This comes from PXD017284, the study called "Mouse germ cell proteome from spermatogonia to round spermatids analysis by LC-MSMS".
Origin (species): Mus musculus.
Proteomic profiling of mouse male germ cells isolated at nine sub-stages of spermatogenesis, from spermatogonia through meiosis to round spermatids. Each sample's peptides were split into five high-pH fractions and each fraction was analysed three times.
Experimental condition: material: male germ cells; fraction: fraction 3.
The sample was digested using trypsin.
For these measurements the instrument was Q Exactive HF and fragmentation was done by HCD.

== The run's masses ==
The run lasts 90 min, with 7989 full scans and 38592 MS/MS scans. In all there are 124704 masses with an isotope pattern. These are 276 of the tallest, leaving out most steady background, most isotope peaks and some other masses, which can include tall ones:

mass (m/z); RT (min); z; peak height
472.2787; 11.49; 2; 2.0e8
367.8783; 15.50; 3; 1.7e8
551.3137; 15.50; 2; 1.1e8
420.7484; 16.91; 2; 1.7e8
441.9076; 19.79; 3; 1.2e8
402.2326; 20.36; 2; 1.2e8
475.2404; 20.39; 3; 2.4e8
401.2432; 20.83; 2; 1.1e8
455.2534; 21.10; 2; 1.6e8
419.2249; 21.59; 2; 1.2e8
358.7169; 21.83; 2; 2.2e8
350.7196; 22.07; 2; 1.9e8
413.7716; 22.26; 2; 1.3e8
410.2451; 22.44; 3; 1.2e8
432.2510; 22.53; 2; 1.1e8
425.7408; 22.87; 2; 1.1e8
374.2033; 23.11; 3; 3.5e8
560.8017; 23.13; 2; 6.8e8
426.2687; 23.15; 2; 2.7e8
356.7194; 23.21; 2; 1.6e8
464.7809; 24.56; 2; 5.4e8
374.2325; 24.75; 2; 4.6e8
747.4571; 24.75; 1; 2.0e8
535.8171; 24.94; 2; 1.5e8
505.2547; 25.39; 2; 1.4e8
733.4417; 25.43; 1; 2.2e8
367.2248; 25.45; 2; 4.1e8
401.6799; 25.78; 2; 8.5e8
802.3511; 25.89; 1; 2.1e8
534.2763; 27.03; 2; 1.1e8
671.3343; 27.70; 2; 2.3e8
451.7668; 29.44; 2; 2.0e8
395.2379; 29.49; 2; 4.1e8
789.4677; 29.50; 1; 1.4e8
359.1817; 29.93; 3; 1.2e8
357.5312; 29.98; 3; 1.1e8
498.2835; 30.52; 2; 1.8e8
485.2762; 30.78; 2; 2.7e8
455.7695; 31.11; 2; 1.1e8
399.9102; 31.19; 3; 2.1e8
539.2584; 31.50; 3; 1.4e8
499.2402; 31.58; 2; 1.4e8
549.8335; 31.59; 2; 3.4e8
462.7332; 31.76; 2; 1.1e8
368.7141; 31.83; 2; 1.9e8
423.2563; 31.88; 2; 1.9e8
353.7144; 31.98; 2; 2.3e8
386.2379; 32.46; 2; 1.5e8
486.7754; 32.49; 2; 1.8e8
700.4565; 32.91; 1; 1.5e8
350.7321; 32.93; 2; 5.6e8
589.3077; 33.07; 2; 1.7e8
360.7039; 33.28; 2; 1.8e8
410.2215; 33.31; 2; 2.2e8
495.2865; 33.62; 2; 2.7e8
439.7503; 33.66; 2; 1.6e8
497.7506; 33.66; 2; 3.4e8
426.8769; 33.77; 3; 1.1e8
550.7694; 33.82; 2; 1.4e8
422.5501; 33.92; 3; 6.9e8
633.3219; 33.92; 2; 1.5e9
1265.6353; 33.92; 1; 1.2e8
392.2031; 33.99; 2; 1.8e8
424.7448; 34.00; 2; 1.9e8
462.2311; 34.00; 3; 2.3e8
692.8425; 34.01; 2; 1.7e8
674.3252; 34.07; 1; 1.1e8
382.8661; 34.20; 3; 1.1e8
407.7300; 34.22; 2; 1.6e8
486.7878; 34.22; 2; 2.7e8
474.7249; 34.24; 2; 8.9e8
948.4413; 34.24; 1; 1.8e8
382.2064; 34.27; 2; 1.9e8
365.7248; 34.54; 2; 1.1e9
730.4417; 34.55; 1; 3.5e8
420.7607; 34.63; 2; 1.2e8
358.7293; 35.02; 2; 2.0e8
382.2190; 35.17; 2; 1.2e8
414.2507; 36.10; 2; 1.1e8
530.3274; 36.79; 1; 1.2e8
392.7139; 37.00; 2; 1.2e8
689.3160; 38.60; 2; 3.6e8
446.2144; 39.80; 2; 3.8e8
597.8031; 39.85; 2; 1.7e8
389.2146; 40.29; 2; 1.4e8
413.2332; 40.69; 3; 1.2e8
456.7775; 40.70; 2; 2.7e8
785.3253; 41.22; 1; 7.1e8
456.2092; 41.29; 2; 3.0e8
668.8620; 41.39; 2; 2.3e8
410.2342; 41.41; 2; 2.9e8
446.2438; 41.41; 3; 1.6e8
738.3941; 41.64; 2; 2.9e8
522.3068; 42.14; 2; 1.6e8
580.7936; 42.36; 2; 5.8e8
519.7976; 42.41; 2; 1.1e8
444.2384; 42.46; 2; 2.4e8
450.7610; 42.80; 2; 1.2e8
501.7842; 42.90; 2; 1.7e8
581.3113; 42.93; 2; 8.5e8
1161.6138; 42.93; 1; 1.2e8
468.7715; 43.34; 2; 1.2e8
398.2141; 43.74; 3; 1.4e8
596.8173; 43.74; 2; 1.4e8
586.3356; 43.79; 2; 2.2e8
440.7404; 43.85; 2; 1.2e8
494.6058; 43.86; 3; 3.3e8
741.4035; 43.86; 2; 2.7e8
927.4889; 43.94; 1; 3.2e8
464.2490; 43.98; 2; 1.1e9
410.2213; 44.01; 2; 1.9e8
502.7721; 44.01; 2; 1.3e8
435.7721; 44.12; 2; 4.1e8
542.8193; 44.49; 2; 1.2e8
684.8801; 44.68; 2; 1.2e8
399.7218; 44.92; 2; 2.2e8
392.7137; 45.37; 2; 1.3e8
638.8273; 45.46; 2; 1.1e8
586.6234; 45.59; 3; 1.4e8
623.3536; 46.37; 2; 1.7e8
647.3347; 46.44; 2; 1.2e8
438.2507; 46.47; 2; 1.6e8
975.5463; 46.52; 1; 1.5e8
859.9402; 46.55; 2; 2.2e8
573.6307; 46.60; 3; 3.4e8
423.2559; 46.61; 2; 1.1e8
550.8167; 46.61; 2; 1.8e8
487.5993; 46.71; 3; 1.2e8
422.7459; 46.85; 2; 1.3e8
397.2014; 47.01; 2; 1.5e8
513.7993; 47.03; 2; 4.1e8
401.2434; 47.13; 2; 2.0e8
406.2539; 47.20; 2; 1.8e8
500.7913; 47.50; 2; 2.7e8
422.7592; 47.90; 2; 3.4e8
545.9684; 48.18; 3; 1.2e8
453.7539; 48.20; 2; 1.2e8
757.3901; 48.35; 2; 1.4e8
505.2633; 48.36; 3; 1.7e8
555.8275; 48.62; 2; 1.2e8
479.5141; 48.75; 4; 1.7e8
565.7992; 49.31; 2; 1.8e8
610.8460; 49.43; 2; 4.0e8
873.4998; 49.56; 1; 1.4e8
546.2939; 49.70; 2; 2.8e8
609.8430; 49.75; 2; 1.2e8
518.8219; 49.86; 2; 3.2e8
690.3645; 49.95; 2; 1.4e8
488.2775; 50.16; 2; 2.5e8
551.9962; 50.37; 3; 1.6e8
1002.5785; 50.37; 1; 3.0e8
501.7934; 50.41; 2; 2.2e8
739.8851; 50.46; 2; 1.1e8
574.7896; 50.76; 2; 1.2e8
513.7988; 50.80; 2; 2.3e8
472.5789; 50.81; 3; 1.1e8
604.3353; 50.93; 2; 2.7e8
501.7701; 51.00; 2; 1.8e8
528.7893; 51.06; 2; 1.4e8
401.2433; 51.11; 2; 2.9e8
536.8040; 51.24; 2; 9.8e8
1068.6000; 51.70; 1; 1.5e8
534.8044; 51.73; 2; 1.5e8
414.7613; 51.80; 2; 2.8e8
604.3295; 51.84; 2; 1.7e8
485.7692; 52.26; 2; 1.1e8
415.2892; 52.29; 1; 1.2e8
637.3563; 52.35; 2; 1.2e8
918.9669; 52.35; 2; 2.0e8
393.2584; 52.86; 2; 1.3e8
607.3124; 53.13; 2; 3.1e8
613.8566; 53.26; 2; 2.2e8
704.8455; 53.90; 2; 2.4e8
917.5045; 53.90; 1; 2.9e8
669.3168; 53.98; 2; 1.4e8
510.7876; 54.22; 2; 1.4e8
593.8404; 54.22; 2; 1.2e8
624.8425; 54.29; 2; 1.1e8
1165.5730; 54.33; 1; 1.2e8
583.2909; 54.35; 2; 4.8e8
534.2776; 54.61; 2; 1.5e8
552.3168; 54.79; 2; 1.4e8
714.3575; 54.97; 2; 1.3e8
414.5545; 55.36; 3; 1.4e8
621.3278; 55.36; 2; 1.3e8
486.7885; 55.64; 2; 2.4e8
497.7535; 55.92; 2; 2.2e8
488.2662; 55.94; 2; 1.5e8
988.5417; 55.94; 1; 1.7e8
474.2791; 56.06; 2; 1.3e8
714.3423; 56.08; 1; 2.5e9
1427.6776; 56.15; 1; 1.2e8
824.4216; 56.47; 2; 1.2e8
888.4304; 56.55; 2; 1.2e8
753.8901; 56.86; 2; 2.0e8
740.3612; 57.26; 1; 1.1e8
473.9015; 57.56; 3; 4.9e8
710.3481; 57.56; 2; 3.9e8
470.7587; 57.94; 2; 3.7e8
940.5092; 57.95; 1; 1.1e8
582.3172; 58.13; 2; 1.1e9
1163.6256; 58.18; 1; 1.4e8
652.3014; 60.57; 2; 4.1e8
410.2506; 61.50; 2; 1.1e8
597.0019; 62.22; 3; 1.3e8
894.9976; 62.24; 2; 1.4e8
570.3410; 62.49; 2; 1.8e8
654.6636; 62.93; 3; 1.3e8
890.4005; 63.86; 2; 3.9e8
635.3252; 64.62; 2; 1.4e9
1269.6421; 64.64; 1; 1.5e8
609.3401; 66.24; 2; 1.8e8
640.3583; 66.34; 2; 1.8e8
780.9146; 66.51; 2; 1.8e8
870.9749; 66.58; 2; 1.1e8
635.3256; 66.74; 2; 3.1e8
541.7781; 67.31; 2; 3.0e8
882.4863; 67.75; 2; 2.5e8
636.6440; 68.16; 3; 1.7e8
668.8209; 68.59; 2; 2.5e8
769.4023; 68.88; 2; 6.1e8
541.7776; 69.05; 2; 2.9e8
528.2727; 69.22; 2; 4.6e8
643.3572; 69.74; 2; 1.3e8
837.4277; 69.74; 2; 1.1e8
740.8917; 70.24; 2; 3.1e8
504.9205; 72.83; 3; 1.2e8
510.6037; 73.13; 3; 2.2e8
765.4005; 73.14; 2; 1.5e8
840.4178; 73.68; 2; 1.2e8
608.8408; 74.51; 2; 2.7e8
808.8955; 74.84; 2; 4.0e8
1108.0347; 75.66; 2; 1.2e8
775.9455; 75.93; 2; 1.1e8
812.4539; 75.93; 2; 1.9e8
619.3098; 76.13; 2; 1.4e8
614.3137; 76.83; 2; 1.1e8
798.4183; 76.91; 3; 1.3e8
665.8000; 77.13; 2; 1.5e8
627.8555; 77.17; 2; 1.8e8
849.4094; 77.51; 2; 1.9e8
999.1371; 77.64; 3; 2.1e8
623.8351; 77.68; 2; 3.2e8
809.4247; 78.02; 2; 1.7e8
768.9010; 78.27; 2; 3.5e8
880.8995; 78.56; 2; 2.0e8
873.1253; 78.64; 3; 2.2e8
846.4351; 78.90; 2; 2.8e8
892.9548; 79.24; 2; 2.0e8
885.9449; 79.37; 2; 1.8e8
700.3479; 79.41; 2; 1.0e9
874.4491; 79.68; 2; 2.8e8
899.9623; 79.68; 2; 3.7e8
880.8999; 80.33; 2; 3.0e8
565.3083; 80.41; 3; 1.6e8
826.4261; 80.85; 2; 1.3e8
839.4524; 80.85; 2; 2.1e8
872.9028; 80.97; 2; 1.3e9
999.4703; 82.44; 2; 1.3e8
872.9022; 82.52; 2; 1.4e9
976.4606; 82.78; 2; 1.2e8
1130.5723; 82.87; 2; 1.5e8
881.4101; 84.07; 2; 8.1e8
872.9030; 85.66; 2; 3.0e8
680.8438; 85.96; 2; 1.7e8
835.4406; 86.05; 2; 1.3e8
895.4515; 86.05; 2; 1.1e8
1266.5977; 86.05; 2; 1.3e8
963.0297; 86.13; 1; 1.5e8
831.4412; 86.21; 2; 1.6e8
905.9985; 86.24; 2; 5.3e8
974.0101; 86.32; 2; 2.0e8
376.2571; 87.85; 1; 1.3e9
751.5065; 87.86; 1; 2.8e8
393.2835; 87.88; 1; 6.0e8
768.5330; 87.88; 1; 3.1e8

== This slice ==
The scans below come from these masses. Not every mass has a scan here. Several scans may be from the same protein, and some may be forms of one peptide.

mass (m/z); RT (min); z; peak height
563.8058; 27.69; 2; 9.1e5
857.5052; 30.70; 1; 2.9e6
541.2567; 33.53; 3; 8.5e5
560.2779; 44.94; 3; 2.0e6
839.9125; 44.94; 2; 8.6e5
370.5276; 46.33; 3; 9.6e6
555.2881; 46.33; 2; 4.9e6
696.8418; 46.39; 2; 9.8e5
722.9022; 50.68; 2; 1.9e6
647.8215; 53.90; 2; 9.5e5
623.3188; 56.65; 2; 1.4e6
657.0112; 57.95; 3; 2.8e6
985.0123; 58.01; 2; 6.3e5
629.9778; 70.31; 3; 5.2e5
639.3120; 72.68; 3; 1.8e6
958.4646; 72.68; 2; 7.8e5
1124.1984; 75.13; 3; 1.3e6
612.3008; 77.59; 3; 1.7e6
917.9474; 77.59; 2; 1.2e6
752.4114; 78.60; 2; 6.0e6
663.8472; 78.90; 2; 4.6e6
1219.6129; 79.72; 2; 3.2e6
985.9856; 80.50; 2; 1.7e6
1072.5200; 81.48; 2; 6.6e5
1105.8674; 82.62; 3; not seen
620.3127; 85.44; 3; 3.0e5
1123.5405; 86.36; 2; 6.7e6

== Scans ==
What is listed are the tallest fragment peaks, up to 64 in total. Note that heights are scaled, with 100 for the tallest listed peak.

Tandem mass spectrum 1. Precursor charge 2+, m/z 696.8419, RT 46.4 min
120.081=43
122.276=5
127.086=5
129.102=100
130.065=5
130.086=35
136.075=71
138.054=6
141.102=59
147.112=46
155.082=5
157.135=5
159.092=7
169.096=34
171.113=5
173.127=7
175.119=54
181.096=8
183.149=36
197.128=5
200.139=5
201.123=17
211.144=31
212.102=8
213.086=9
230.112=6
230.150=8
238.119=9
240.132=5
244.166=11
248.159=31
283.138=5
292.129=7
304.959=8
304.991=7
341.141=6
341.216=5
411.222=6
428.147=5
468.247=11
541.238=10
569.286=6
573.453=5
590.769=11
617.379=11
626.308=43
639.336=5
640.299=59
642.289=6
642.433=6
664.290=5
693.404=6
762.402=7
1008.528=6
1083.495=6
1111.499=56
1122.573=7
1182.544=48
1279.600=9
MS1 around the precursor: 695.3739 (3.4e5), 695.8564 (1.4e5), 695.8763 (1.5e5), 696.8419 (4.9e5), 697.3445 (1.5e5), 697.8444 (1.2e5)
Fragment annotation: no ion series assigned
Candidate: unidentified

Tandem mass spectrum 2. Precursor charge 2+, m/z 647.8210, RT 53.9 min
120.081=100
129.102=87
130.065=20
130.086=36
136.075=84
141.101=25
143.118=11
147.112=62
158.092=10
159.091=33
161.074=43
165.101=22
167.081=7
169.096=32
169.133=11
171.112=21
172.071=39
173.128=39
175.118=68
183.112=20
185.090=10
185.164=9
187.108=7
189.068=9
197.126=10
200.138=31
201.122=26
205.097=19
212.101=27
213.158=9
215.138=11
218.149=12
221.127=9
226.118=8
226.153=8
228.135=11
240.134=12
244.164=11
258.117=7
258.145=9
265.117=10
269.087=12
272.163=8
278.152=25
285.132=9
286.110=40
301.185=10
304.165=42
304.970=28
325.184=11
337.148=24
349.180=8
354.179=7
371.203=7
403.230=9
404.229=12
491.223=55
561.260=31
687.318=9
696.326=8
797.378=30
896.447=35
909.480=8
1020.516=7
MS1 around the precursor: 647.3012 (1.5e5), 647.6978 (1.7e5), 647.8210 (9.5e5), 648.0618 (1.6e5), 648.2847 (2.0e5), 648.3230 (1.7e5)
Fragment annotation:
129.102 y1-H2O
130.086 y1-NH3
136.075 immonium Y
147.112 y1
159.091 immonium W
172.071 b2
200.138 y2-H2O
201.122 y2-NH3
218.149 y2
258.117 a3
269.087 b3-NH3
286.110 b3
404.229 y3
696.326 y5
797.378 y6
896.447 y7
Candidate: GNNIVTYEWAK, probability 0.99

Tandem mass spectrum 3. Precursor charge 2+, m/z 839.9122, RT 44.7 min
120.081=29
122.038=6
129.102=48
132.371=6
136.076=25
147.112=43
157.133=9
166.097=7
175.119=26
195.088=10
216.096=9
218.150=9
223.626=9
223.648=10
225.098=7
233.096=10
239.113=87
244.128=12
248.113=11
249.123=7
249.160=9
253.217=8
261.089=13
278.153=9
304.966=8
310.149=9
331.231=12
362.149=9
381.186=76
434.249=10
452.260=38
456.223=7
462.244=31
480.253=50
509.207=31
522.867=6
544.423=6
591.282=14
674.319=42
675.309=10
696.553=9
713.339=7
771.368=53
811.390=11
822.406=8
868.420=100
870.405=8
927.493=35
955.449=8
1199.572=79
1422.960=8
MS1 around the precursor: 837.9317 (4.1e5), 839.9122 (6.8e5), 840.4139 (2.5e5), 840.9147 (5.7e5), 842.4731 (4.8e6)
Fragment annotation:
120.081 immonium F
129.102 y1-H2O
147.112 y1
239.113 b2
244.128 int(TAA)
278.153 y2
310.149 b3
381.186 b4
452.260 a5
462.244 b5-H2O
480.253 b5
591.282 y11-H2O^2+
674.319 y6
771.368 y7
868.420 y8
955.449 y9
1199.572 y11
Candidate: HTAAVPFSPPPPSDMK, probability 0.99

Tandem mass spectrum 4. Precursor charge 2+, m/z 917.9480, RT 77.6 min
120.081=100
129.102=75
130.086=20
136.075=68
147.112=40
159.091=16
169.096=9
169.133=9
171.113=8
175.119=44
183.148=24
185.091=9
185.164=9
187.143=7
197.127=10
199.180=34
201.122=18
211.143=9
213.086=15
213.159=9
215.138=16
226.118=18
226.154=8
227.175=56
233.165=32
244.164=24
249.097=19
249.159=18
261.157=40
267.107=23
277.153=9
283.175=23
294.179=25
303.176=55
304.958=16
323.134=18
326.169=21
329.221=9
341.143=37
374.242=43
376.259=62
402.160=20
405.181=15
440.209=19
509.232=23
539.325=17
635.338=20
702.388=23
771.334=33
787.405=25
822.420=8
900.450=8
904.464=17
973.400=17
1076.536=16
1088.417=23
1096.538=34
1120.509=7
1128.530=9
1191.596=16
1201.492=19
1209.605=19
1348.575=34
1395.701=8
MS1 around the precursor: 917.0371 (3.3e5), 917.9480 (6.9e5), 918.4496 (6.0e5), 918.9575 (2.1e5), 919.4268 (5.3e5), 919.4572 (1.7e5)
Fragment annotation:
120.081 immonium F
175.119 y1
199.180 a2
227.175 b2
303.176 y2
374.242 b3
771.334 y6
973.400 y8
1088.417 y9
1201.492 y10
1348.575 y11
Candidate: ILFIFIDSDHTDN[Deamidated]QR, probability 0.98

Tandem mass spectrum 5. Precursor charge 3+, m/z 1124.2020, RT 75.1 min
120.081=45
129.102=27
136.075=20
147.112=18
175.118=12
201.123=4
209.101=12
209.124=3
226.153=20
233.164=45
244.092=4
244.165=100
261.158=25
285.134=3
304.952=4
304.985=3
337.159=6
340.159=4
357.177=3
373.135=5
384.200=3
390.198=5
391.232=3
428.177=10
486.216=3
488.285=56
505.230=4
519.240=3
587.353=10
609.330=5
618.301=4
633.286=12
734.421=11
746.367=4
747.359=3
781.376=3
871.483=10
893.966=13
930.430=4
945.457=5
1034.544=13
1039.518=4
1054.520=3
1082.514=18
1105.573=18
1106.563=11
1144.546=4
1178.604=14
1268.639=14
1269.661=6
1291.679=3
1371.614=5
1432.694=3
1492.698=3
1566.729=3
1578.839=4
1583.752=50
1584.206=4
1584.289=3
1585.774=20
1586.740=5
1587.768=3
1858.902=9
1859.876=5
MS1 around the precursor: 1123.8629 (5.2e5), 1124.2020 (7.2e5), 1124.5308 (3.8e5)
Fragment annotation:
120.081 immonium F
129.102 y1-H2O
136.075 immonium Y
147.112 y1
226.153 y2-H2O
233.164 a2
244.092 int(DQ)
244.165 y2
261.158 b2
285.134 int(HF)
337.159 int(AQH)
357.177 int(DQI)
373.135 int(EDQ)
384.200 int(HFV)
390.198 b3
391.232 y3
428.177 int(PSEN)
486.216 int(LEDQ)
488.285 y4
505.230 b4
587.353 y5
633.286 b5
734.421 y6
746.367 b6
871.483 y7
945.457 b8
1034.544 y8
1082.514 b9
1105.573 y9
1268.639 y10
1432.694 y24^2+
1492.698 b13-H2O
Candidate: FLEDQIAQHPETTPSENYYAYHFVPFPK selected as M+2, probability 0.95; else FLEDQIAQHPETTPSEN[Deamidated]YYAYHFVPFPK selected as M+1, probability 0.05

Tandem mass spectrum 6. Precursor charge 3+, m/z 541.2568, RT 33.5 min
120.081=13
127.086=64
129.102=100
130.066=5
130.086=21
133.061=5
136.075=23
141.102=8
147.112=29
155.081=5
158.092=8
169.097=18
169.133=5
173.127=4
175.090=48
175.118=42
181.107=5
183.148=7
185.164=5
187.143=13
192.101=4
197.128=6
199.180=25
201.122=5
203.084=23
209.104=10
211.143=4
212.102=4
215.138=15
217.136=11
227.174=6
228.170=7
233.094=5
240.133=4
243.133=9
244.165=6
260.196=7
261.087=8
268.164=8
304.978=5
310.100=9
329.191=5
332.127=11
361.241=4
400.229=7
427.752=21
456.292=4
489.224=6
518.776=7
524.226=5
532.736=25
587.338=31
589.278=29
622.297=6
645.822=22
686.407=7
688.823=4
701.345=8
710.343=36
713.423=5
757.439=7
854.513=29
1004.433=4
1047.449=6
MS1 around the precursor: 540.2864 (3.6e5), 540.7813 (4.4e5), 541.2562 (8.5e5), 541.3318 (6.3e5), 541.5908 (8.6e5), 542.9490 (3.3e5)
Fragment annotation: no ion series assigned
Candidate: unknown

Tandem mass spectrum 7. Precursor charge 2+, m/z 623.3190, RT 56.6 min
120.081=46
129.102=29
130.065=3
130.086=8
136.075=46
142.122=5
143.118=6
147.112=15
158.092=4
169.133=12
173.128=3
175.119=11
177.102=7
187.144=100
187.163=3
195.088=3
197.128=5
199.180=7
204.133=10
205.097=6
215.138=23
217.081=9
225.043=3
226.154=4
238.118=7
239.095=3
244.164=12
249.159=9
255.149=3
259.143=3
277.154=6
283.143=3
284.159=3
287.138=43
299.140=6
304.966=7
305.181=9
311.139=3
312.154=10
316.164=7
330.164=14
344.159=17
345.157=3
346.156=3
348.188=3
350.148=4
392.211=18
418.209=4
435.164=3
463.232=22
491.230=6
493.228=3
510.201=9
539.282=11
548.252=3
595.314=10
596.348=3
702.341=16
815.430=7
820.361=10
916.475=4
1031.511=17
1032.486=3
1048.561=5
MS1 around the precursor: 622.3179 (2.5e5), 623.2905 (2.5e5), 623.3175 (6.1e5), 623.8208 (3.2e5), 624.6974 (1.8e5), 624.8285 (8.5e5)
Fragment annotation:
120.081 immonium F
129.102 y1-H2O
130.086 y1-NH3
136.075 immonium Y
147.112 y1
187.144 a2
197.128 b2-H2O
204.133 y2
215.138 b2
217.081 int(DT)
249.159 int(IY-CO)
277.154 int(IY)
283.143 int(YF-CO)
305.181 y3
311.139 int(YF)
312.154 b3-H2O
330.164 b3
392.211 y4
493.228 int(DTIY)
539.282 y5
702.341 y6
815.430 y7
916.475 y8
1031.511 y9
Candidate: TLDTIYFSTGK, probability 0.99

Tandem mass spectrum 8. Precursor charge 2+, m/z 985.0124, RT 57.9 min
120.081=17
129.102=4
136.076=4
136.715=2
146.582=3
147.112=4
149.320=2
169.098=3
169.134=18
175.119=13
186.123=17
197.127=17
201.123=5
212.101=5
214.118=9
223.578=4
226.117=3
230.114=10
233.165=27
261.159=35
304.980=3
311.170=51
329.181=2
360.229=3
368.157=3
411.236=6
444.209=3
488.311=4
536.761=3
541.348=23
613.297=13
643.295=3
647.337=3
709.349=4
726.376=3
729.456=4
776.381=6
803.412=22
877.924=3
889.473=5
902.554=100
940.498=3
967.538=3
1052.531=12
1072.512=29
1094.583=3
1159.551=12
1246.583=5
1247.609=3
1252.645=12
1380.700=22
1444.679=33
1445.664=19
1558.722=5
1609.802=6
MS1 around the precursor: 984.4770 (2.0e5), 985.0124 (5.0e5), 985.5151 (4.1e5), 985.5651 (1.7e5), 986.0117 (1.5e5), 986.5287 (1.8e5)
Fragment annotation:
120.081 immonium F
129.102 y1-H2O
136.076 immonium Y
147.112 y1
233.165 a2
261.159 b2
329.181 int(VTQ)
360.229 b3
647.337 y5
776.381 y6
889.473 y7
1052.531 y8
1252.645 y10
1380.700 y12
1609.802 y14
Candidate: FLVTQGASIYIENKEEK, probability 0.99
Further peaks fit a co-eluting peptide: NVPVNPTSSPGDWGLANSR (2+), giving y1 175.119, b2 214.118, b3 311.170, y7 803.412, y11 1159.551, y12 1246.583, y14 1444.679, y15 1558.722

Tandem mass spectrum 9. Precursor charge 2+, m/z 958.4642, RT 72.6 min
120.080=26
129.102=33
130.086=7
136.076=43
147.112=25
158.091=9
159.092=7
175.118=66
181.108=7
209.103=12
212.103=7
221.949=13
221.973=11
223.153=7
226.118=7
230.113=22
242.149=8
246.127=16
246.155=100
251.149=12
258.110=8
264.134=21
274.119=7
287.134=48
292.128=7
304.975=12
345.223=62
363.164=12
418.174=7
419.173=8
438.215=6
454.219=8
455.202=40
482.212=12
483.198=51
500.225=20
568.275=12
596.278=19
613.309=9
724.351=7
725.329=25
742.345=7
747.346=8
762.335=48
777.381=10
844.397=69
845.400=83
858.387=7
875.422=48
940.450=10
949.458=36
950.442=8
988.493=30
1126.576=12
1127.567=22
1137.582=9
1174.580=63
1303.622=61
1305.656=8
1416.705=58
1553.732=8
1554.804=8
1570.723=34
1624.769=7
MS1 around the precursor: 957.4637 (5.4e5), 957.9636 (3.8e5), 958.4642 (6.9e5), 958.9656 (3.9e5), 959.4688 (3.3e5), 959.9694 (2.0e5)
Fragment annotation:
136.076 immonium Y
158.091 y1-NH3
159.092 immonium W
175.118 y1
181.108 int(AH-CO)
209.103 int(AH)
223.153 int(HL-CO)
246.155 y2
251.149 int(HL)
264.134 a2
274.119 b2-H2O
292.128 b2
363.164 b3
438.215 y8^2+
482.212 b4-H2O
483.198 b4-NH3
500.225 b4
596.278 b5-NH3
613.309 b5
725.329 b6-NH3
742.345 b6
762.335 y7
777.381 y13^2+
858.387 y8-NH3
875.422 y8
949.458 prec-H2O^2+
988.493 y9
1174.580 y10
1303.622 y11
1416.705 y12
Candidate: QYAHLEWLLGNTEDAR, probability 0.99

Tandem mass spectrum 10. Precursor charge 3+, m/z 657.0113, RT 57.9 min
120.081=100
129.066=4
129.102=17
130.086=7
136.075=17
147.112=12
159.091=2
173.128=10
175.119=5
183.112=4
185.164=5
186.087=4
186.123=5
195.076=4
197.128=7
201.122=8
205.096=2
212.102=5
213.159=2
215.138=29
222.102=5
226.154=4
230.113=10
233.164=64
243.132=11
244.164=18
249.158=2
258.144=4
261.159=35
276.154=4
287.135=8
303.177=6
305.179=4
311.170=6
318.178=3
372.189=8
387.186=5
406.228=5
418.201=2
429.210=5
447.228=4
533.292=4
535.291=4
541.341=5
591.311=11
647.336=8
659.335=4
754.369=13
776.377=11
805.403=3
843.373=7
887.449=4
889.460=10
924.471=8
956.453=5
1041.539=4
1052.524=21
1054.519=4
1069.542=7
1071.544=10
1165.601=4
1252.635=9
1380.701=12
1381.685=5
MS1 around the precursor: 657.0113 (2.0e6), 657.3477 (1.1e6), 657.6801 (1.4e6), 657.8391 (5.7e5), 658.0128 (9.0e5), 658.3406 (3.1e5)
Same neutral mass as scan 8, at another charge and at about the same time. Recurring here: that scan's b2, y1, y5, y6, y7, y8, y10 and y12.
Fragment annotation:
120.081 immonium F
129.066 int(GA)
129.102 y1-H2O
130.086 y1-NH3
136.075 immonium Y
147.112 y1
173.128 int(VT-CO)
183.112 int(VT-H2O)
185.164 int(LV-CO)
186.087 int(QG)
201.122 int(VT)
212.102 int(TQ-H2O)
213.159 int(LV)
230.113 int(TQ)
233.164 a2
258.144 y2-H2O
261.159 b2
276.154 y2
287.135 int(TQG)
372.189 int(ENK)
387.186 y3-H2O
533.292 y4
647.336 y5
776.377 y6
805.403 y14^2+
889.460 y7
1052.524 y8
1165.601 y9
1252.635 y10
1380.701 y12
Candidate: FLVTQGASIYIENKEEK, probability 0.99
Further peaks fit a co-eluting peptide: EIFGLYGQTTGK (2+), giving b2 243.132, y3 305.179, y4 406.228, y6 591.311, y7 754.369, y9 924.471, y10 1071.544

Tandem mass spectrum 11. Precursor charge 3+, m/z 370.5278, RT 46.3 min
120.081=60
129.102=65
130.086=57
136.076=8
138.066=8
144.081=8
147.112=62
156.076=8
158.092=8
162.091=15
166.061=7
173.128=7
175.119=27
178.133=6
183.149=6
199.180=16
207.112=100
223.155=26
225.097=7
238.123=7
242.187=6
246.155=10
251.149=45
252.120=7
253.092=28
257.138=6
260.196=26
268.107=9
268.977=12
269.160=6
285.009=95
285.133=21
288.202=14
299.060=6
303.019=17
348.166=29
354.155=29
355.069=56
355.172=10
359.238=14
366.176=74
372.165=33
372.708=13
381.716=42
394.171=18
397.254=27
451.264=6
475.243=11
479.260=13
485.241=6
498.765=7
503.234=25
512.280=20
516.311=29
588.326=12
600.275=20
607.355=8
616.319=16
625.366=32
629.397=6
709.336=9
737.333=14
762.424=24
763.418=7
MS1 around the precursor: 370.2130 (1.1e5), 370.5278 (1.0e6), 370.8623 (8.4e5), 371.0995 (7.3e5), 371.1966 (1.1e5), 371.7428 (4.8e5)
Fragment annotation:
120.081 immonium F
129.102 y1-H2O
130.086 y1-NH3
147.112 y1
242.187 y2-H2O
260.196 y2
354.155 int(SFH-H2O)
366.176 int(HLD)
372.165 int(SFH)
372.708 y6-H2O^2+
381.716 y6^2+
397.254 y3
479.260 int(LDHL)
498.765 y8^2+
503.234 int(HLDH)
512.280 y4
607.355 y5-H2O
625.366 y5
762.424 y6
Candidate: [Acetyl]-ASFHLDHLK, probability 0.99

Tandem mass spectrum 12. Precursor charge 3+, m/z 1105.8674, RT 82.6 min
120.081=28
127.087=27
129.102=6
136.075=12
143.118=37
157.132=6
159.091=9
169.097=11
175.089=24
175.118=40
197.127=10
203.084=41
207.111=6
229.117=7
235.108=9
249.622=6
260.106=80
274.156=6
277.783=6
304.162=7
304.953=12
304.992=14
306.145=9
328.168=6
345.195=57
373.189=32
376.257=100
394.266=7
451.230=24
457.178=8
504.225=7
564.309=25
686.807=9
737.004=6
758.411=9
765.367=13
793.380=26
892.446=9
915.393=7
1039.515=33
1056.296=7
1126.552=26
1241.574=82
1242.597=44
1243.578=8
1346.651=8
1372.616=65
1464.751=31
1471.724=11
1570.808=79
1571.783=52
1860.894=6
Fragment annotation: no ion series assigned
Candidate: no reliable match

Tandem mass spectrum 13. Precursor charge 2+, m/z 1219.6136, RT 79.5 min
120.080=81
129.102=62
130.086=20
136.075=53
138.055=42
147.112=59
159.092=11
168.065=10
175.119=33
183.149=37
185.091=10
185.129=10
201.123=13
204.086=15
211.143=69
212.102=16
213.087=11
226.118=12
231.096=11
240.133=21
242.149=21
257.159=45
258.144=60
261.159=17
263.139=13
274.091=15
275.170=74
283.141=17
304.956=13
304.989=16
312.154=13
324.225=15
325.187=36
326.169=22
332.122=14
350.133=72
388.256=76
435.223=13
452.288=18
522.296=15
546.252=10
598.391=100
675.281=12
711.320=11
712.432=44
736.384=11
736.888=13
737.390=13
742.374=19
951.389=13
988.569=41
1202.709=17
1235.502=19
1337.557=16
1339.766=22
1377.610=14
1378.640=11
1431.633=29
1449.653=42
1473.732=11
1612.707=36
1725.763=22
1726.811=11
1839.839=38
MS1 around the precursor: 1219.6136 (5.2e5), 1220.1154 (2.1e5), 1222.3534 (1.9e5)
Fragment annotation:
120.080 immonium F
129.102 y1-H2O
130.086 y1-NH3
136.075 immonium Y
147.112 y1
183.149 int(PL-CO)
211.143 int(PL)
212.102 int(NP)
213.087 int(TE-H2O)
231.096 int(TE)
242.149 int(LQ)
257.159 y2-H2O
258.144 y2-NH3
275.170 y2
324.225 int(PLL)
325.187 int(LNP)
332.122 b3-H2O
350.133 b3
388.256 y3
452.288 int(PLLQ)
546.252 b5-H2O
598.391 y5
712.432 y6
951.389 b8
988.569 y8
1202.709 y10
1339.766 y11
1431.633 b12-H2O
1449.653 b12
1612.707 b13
1839.839 b15
Candidate: FSDLTEEEFHTIYLNPLLQK selected as M+1, probability 0.99

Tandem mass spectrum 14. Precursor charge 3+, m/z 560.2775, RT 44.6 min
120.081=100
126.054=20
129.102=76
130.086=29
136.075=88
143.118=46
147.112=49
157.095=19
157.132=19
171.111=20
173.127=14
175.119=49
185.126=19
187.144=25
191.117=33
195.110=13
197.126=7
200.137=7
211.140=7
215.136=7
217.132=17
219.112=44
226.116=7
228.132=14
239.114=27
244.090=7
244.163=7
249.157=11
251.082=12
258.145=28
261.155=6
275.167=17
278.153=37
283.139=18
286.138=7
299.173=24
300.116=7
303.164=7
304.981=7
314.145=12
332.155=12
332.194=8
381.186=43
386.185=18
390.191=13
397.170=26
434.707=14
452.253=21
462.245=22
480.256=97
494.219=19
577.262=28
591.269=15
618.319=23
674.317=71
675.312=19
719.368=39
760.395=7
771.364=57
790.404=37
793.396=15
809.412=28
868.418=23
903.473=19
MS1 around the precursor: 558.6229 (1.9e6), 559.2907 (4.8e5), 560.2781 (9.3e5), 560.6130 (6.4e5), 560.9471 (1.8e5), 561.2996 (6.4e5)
Same neutral mass as scan 3, in a different charge state and at about the same time. Recurring here: that scan's b2, b4, b5, y1, y2, y6, y7 and y8.
Fragment annotation:
120.081 immonium F
129.102 y1-H2O
130.086 y1-NH3
147.112 y1
239.114 b2
278.153 y2
300.116 int(PSD)
381.186 b4
386.185 y7^2+
397.170 int(PPSD)
434.707 y8^2+
462.245 b5-H2O
480.256 b5
494.219 int(PPPSD)
577.262 y5
674.317 y6
771.364 y7
793.396 b8-H2O
868.418 y8
Candidate: HTAAVPFSPPPPSDMK, probability 0.99

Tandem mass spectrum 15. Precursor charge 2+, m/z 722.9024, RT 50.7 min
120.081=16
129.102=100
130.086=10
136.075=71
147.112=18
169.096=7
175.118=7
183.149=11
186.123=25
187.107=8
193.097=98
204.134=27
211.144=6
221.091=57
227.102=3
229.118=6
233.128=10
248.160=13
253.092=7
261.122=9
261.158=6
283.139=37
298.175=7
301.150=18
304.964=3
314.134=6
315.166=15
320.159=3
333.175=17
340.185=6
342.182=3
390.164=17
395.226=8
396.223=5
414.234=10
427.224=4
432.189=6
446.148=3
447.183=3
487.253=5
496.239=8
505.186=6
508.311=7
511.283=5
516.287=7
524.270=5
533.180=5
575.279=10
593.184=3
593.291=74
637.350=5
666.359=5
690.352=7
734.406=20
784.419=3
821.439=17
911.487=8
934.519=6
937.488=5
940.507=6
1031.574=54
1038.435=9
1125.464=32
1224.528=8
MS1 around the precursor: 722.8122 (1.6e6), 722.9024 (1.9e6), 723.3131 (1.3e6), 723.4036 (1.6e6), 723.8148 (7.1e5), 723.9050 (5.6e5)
Fragment annotation:
120.081 immonium F
129.102 y1-H2O
130.086 y1-NH3
147.112 y1
229.118 b2
248.160 y2
298.175 int(PIS)
301.150 int(N[Deamidated]GK)
314.134 int(SPE)
340.185 int(PEL)
395.226 y3
396.223 b4-H2O
414.234 b4
487.253 int(PELF)
508.311 y4
511.283 b5
516.287 y9^2+
524.270 int(PISPE)
637.350 y5
666.359 y12^2+
734.406 y6
821.439 y7
934.519 y8
937.488 b9
1031.574 y9
Candidate: IN[Deamidated]GKPISPELFTK, probability 0.99

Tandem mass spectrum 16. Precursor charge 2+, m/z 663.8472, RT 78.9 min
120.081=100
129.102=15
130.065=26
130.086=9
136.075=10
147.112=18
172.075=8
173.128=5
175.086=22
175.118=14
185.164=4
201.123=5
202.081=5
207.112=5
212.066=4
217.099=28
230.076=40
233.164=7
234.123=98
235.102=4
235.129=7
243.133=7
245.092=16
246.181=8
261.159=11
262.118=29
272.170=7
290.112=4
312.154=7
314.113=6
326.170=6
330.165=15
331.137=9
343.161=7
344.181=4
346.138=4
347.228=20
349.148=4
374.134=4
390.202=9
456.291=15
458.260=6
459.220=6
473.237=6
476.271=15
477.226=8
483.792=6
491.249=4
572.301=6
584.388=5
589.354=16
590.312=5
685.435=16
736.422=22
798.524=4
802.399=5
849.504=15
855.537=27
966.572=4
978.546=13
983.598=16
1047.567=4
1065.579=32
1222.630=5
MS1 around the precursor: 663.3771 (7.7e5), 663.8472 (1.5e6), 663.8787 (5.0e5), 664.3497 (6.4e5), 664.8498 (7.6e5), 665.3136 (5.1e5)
Fragment annotation:
120.081 immonium F
129.102 y1-H2O
130.086 y1-NH3
147.112 y1
173.128 int(TV-CO)
201.123 int(TV)
233.164 int(LF-CO)
234.123 a2
243.133 int(EL)
245.092 b2-NH3
246.181 y2
261.159 int(LF)
262.118 b2
312.154 int(SEL-H2O)
326.170 int(LET-H2O)
330.165 int(SEL)
331.137 b3-H2O
344.181 int(LET)
347.228 y3
349.148 b3
390.202 int(ELF)
458.260 y4-H2O
476.271 y4
491.249 int(FLET)
589.354 y5
736.422 y6
849.504 y7
978.546 y8
1047.567 y9-H2O
1065.579 y9
Candidate: NFSELFLETVK, probability 0.99

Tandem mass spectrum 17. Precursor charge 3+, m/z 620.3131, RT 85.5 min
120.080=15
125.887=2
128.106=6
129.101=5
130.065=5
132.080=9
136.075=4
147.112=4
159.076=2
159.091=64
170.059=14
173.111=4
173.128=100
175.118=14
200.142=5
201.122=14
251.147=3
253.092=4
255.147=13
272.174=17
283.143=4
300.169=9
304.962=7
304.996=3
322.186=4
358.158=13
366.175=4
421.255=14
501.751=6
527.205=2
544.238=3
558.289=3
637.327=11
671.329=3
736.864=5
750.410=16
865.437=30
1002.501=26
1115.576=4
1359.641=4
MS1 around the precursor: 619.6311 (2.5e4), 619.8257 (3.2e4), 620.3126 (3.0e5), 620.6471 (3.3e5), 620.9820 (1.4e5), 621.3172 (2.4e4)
Fragment annotation:
120.080 immonium F
159.091 immonium W
173.128 a2
175.118 y1
201.122 b2
251.147 int(IH)
253.092 int(HD)
272.174 int(IW-CO)
300.169 int(IW)
322.186 y2
358.158 int(LED)
366.175 int(DIH)
421.255 y3
501.751 y8^2+
544.238 int(WLED)
558.289 y9^2+
637.327 y5
671.329 y11-H2O^2+
736.864 y12^2+
750.410 y6
865.437 y7
1002.501 y8
1115.576 y9
1359.641 y11
Candidate: SIWLEDIHDLTDVFR, probability 0.99

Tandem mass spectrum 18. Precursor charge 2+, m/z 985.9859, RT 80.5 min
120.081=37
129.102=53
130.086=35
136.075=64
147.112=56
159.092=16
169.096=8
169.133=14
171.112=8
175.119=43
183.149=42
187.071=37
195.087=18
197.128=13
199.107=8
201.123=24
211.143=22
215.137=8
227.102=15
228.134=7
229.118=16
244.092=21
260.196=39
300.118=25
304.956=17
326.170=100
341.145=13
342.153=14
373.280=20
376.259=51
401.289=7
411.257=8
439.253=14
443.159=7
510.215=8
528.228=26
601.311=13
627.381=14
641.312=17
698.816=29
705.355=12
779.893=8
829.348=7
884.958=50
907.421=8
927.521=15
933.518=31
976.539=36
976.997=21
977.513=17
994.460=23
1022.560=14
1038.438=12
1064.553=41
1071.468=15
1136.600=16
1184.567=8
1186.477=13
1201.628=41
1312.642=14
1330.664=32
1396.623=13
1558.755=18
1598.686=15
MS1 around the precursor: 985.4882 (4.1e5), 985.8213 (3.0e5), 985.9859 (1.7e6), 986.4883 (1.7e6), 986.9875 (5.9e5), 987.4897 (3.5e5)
Fragment annotation:
129.102 y1-H2O
130.086 y1-NH3
147.112 y1
260.196 y2
300.118 b3
326.170 int(DPI)
373.280 y3
439.253 int(PIDI)
510.215 b5-H2O
528.228 b5
601.311 y11^2+
641.312 b6
705.355 int(PIDIEH)
779.893 y14^2+
884.958 y16^2+
907.421 b8
933.518 y9
976.997 prec-H2O^2+
1038.438 b9
1064.553 y10
1201.628 y11
1312.642 y12-H2O
1330.664 y12
1558.755 y14
1598.686 b15
Candidate: SDPIDIEHMSSGLTDLLK, probability 0.99

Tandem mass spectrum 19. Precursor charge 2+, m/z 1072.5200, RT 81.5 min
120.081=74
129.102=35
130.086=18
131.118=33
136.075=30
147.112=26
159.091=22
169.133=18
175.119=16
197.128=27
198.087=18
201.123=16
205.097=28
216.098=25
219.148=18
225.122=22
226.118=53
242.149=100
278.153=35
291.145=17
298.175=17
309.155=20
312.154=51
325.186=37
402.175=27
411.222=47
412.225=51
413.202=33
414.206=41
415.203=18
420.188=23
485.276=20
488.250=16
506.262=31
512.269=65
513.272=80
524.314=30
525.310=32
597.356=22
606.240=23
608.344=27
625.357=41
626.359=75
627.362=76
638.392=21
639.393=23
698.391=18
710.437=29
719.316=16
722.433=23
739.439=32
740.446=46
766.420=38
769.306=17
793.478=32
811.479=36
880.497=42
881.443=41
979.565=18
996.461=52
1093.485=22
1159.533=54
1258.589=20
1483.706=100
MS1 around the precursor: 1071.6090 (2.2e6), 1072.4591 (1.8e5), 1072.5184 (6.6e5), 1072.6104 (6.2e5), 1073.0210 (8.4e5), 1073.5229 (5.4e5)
Fragment annotation:
120.081 immonium F
129.102 y1-H2O
130.086 y1-NH3
136.075 immonium Y
147.112 y1
225.122 b2-NH3
242.149 b2
278.153 y2
325.186 int(PQV)
420.188 int(QFGS)
488.250 y4-H2O
506.262 y4
766.420 y6
881.443 y7
996.461 y8
1159.533 y9
1258.589 y10
1483.706 y12
Candidate: LQFGSQPQVYN[Deamidated]DFLDIMK, probability 0.99

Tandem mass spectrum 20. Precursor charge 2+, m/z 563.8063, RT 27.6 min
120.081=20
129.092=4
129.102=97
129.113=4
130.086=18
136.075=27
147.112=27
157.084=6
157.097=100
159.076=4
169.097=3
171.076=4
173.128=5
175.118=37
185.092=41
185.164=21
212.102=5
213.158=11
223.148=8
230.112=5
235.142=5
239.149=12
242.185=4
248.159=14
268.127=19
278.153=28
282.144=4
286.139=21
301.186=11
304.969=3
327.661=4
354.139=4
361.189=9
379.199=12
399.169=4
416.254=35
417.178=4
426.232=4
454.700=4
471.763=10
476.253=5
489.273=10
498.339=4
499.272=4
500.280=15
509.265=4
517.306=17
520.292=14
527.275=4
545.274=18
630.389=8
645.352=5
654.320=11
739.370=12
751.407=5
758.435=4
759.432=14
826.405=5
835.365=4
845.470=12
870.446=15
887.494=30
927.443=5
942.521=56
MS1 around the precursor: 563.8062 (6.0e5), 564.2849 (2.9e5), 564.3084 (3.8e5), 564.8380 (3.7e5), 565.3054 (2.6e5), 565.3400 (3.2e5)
Fragment annotation:
129.102 y1-H2O
130.086 y1-NH3
147.112 y1
157.097 a2
169.097 int(PA)
185.092 b2
212.102 int(QT-H2O)
230.112 int(QT)
248.159 y2
282.144 b3
301.186 y3-H2O
416.254 y4
426.232 int(PSLQ)
471.763 y9^2+
517.306 y5
520.292 y10^2+
645.352 y6
758.435 y7
845.470 y8
942.521 y9
Candidate: SPPSLQTPATK, probability 0.99
Further peaks fit a co-eluting peptide: LSTSSYSQVR (2+), giving y1 175.118, y4 489.273, y6 739.370, y7 826.405, y8 927.443

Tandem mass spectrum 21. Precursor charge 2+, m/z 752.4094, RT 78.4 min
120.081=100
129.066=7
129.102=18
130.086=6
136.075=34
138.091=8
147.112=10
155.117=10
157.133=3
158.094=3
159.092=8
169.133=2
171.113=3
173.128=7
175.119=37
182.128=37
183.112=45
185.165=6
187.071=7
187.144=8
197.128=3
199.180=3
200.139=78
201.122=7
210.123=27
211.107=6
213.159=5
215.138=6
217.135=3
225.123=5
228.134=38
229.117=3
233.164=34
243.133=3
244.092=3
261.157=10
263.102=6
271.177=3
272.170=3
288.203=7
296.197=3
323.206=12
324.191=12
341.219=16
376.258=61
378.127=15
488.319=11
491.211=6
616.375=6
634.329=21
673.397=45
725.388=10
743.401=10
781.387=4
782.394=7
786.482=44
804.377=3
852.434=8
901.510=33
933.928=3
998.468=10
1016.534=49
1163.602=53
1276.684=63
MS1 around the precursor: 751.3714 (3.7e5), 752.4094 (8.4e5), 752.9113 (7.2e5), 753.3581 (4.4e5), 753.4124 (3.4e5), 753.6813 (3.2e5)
Fragment annotation:
120.081 immonium F
158.094 y1-NH3
171.113 int(IG)
173.128 int(SL-CO)
175.119 y1
183.112 int(SL-H2O)
185.165 int(VL-CO)
200.139 a2
201.122 int(SL)
210.123 b2-H2O
211.107 b2-NH3
213.159 int(VL)
228.134 b2
229.117 int(DI)
233.164 int(LF-CO)
261.157 int(LF)
263.102 int(FD)
271.177 y2-NH3
288.203 y2
323.206 b3-H2O
324.191 b3-NH3
341.219 b3
378.127 int(FDD)
488.319 y4
491.211 int(LFDD)
616.375 y5
673.397 y6
743.401 prec-H2O^2+
786.482 y7
901.510 y8
1016.534 y9
1163.602 y10
1276.684 y11
Candidate: QVLFDDIGQSLIR, probability 0.99

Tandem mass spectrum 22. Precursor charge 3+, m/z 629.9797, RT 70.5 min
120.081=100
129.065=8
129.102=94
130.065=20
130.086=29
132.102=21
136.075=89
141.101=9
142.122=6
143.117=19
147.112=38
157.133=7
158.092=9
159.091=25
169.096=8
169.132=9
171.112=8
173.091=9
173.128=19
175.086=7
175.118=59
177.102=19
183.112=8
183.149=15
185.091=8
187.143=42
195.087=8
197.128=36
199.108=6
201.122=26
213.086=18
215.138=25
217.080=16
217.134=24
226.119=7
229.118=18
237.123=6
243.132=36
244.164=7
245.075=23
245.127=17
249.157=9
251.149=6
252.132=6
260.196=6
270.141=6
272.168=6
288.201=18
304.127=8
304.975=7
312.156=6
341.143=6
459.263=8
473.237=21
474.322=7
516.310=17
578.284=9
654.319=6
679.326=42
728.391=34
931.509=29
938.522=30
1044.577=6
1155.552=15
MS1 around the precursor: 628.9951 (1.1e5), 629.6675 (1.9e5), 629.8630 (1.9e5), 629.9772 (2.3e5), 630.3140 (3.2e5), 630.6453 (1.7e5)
Fragment annotation:
120.081 immonium F
132.102 y1
199.108 b2-NH3
243.132 y2-H2O
245.127 b5^2+
578.284 b12^2+
1155.552 b12
Candidate: KSMAASGNLGHTPFLDEL, probability 0.55

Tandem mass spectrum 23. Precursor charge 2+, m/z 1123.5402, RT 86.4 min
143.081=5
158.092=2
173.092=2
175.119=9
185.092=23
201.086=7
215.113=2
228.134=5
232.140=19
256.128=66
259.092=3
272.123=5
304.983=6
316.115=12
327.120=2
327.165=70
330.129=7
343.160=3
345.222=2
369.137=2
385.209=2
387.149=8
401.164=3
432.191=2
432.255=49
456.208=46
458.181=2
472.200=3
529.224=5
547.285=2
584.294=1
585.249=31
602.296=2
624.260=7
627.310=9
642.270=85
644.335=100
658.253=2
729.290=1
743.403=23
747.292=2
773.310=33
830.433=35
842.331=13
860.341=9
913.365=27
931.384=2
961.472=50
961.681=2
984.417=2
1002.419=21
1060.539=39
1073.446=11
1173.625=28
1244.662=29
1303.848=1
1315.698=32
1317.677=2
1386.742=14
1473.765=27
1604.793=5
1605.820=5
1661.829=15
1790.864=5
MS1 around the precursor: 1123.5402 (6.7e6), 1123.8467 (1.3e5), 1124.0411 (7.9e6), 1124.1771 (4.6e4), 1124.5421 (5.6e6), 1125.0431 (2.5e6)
Fragment annotation:
143.081 int(AA)
158.092 y1-NH3
173.092 int(AE-CO)
175.119 y1
185.092 b2
201.086 int(AE)
215.113 y2-NH3
228.134 a3
232.140 y2
256.128 b3
259.092 int(EE)
272.123 int(AAE)
316.115 int(EEG)
327.165 b4
330.129 int(AEE)
343.160 int(AAAE)
345.222 y3
387.149 int(AEEG)
401.164 int(AAEE)
432.255 y4
456.208 b5
547.285 y5
585.249 b6
624.260 b7-H2O
627.310 y6-NH3
642.270 b7
644.335 y6
743.403 y7
773.310 b8
830.433 y8
842.331 b9-H2O
860.341 b9
913.365 b10-H2O
931.384 b10
961.472 y9
1002.419 b11
1060.539 y10
1073.446 b12
1173.625 y11
1244.662 y12
1315.698 y13
1386.742 y14
1473.765 y15
1604.793 y16
1661.829 y17
1790.864 y18
Candidate: [Acetyl]-AAAAEEGMSAAALVMSVPDSIGR, probability 0.99

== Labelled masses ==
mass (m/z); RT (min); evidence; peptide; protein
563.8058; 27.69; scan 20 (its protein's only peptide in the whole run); SPPSLQTPATK; Mta3 (rests on one peptide)
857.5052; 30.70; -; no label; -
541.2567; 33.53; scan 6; no label; -
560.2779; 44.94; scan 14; HTAAVPFSPPPPSDMK; Cenpc
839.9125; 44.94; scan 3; HTAAVPFSPPPPSDMK; Cenpc
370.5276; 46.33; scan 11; [Acetyl]-ASFHLDHLK; Cenpc
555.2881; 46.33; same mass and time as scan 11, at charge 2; [Acetyl]-ASFHLDHLK; Cenpc
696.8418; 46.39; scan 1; no label; -
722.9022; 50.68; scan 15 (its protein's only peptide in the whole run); IN[Deamidated]GKPISPELFTK; Fpgs (rests on one peptide)
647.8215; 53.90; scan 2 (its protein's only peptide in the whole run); GNNIVTYEWAK; Rad54l2 (rests on one peptide)
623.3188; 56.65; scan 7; TLDTIYFSTGK; Cenpc
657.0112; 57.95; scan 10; FLVTQGASIYIENKEEK; Psmd10
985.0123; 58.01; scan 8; FLVTQGASIYIENKEEK; Psmd10
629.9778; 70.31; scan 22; KSMAASGNLGHTPFLDEL (uncertain); Uqcrc2, if the peptide is right
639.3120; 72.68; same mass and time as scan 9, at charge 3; QYAHLEWLLGNTEDAR; Nrde2
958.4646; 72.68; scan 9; QYAHLEWLLGNTEDAR; Nrde2
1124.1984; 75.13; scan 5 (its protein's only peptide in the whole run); FLEDQIAQHPETTPSENYYAYHFVPFPK selected as M+2; Adprm (rests on one peptide)
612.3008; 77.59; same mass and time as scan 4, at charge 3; ILFIFIDSDHTDN[Deamidated]QR; P4hb
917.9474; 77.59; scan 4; ILFIFIDSDHTDN[Deamidated]QR; P4hb
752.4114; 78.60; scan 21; QVLFDDIGQSLIR; Nrde2
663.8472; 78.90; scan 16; NFSELFLETVK; Cenpc
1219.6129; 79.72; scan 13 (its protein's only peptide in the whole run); FSDLTEEEFHTIYLNPLLQK selected as M+1; Ctsf (rests on one peptide)
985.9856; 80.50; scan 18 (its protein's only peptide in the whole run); SDPIDIEHMSSGLTDLLK; Scfd2 (rests on one peptide)
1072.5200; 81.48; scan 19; LQFGSQPQVYN[Deamidated]DFLDIMK; Sin3a
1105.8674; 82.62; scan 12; no label; -
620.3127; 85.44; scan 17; SIWLEDIHDLTDVFR; Nrde2
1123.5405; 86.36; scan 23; [Acetyl]-AAAAEEGMSAAALVMSVPDSIGR; Mphosph8

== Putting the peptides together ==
- Scans 3, 7, 11, 14 and 16: 4 peptides of Centromere protein C (Cenpc, P49452). These scans cover residues 2-10, 230-240, 251-266 and 824-834 of its 906 residues.
- Scans 9, 17 and 21: 3 peptides of Nuclear exosome regulator NRDE2 (Nrde2, Q80XC6). These scans cover residues 158-172, 623-635 and 793-808 of its 1172 residues.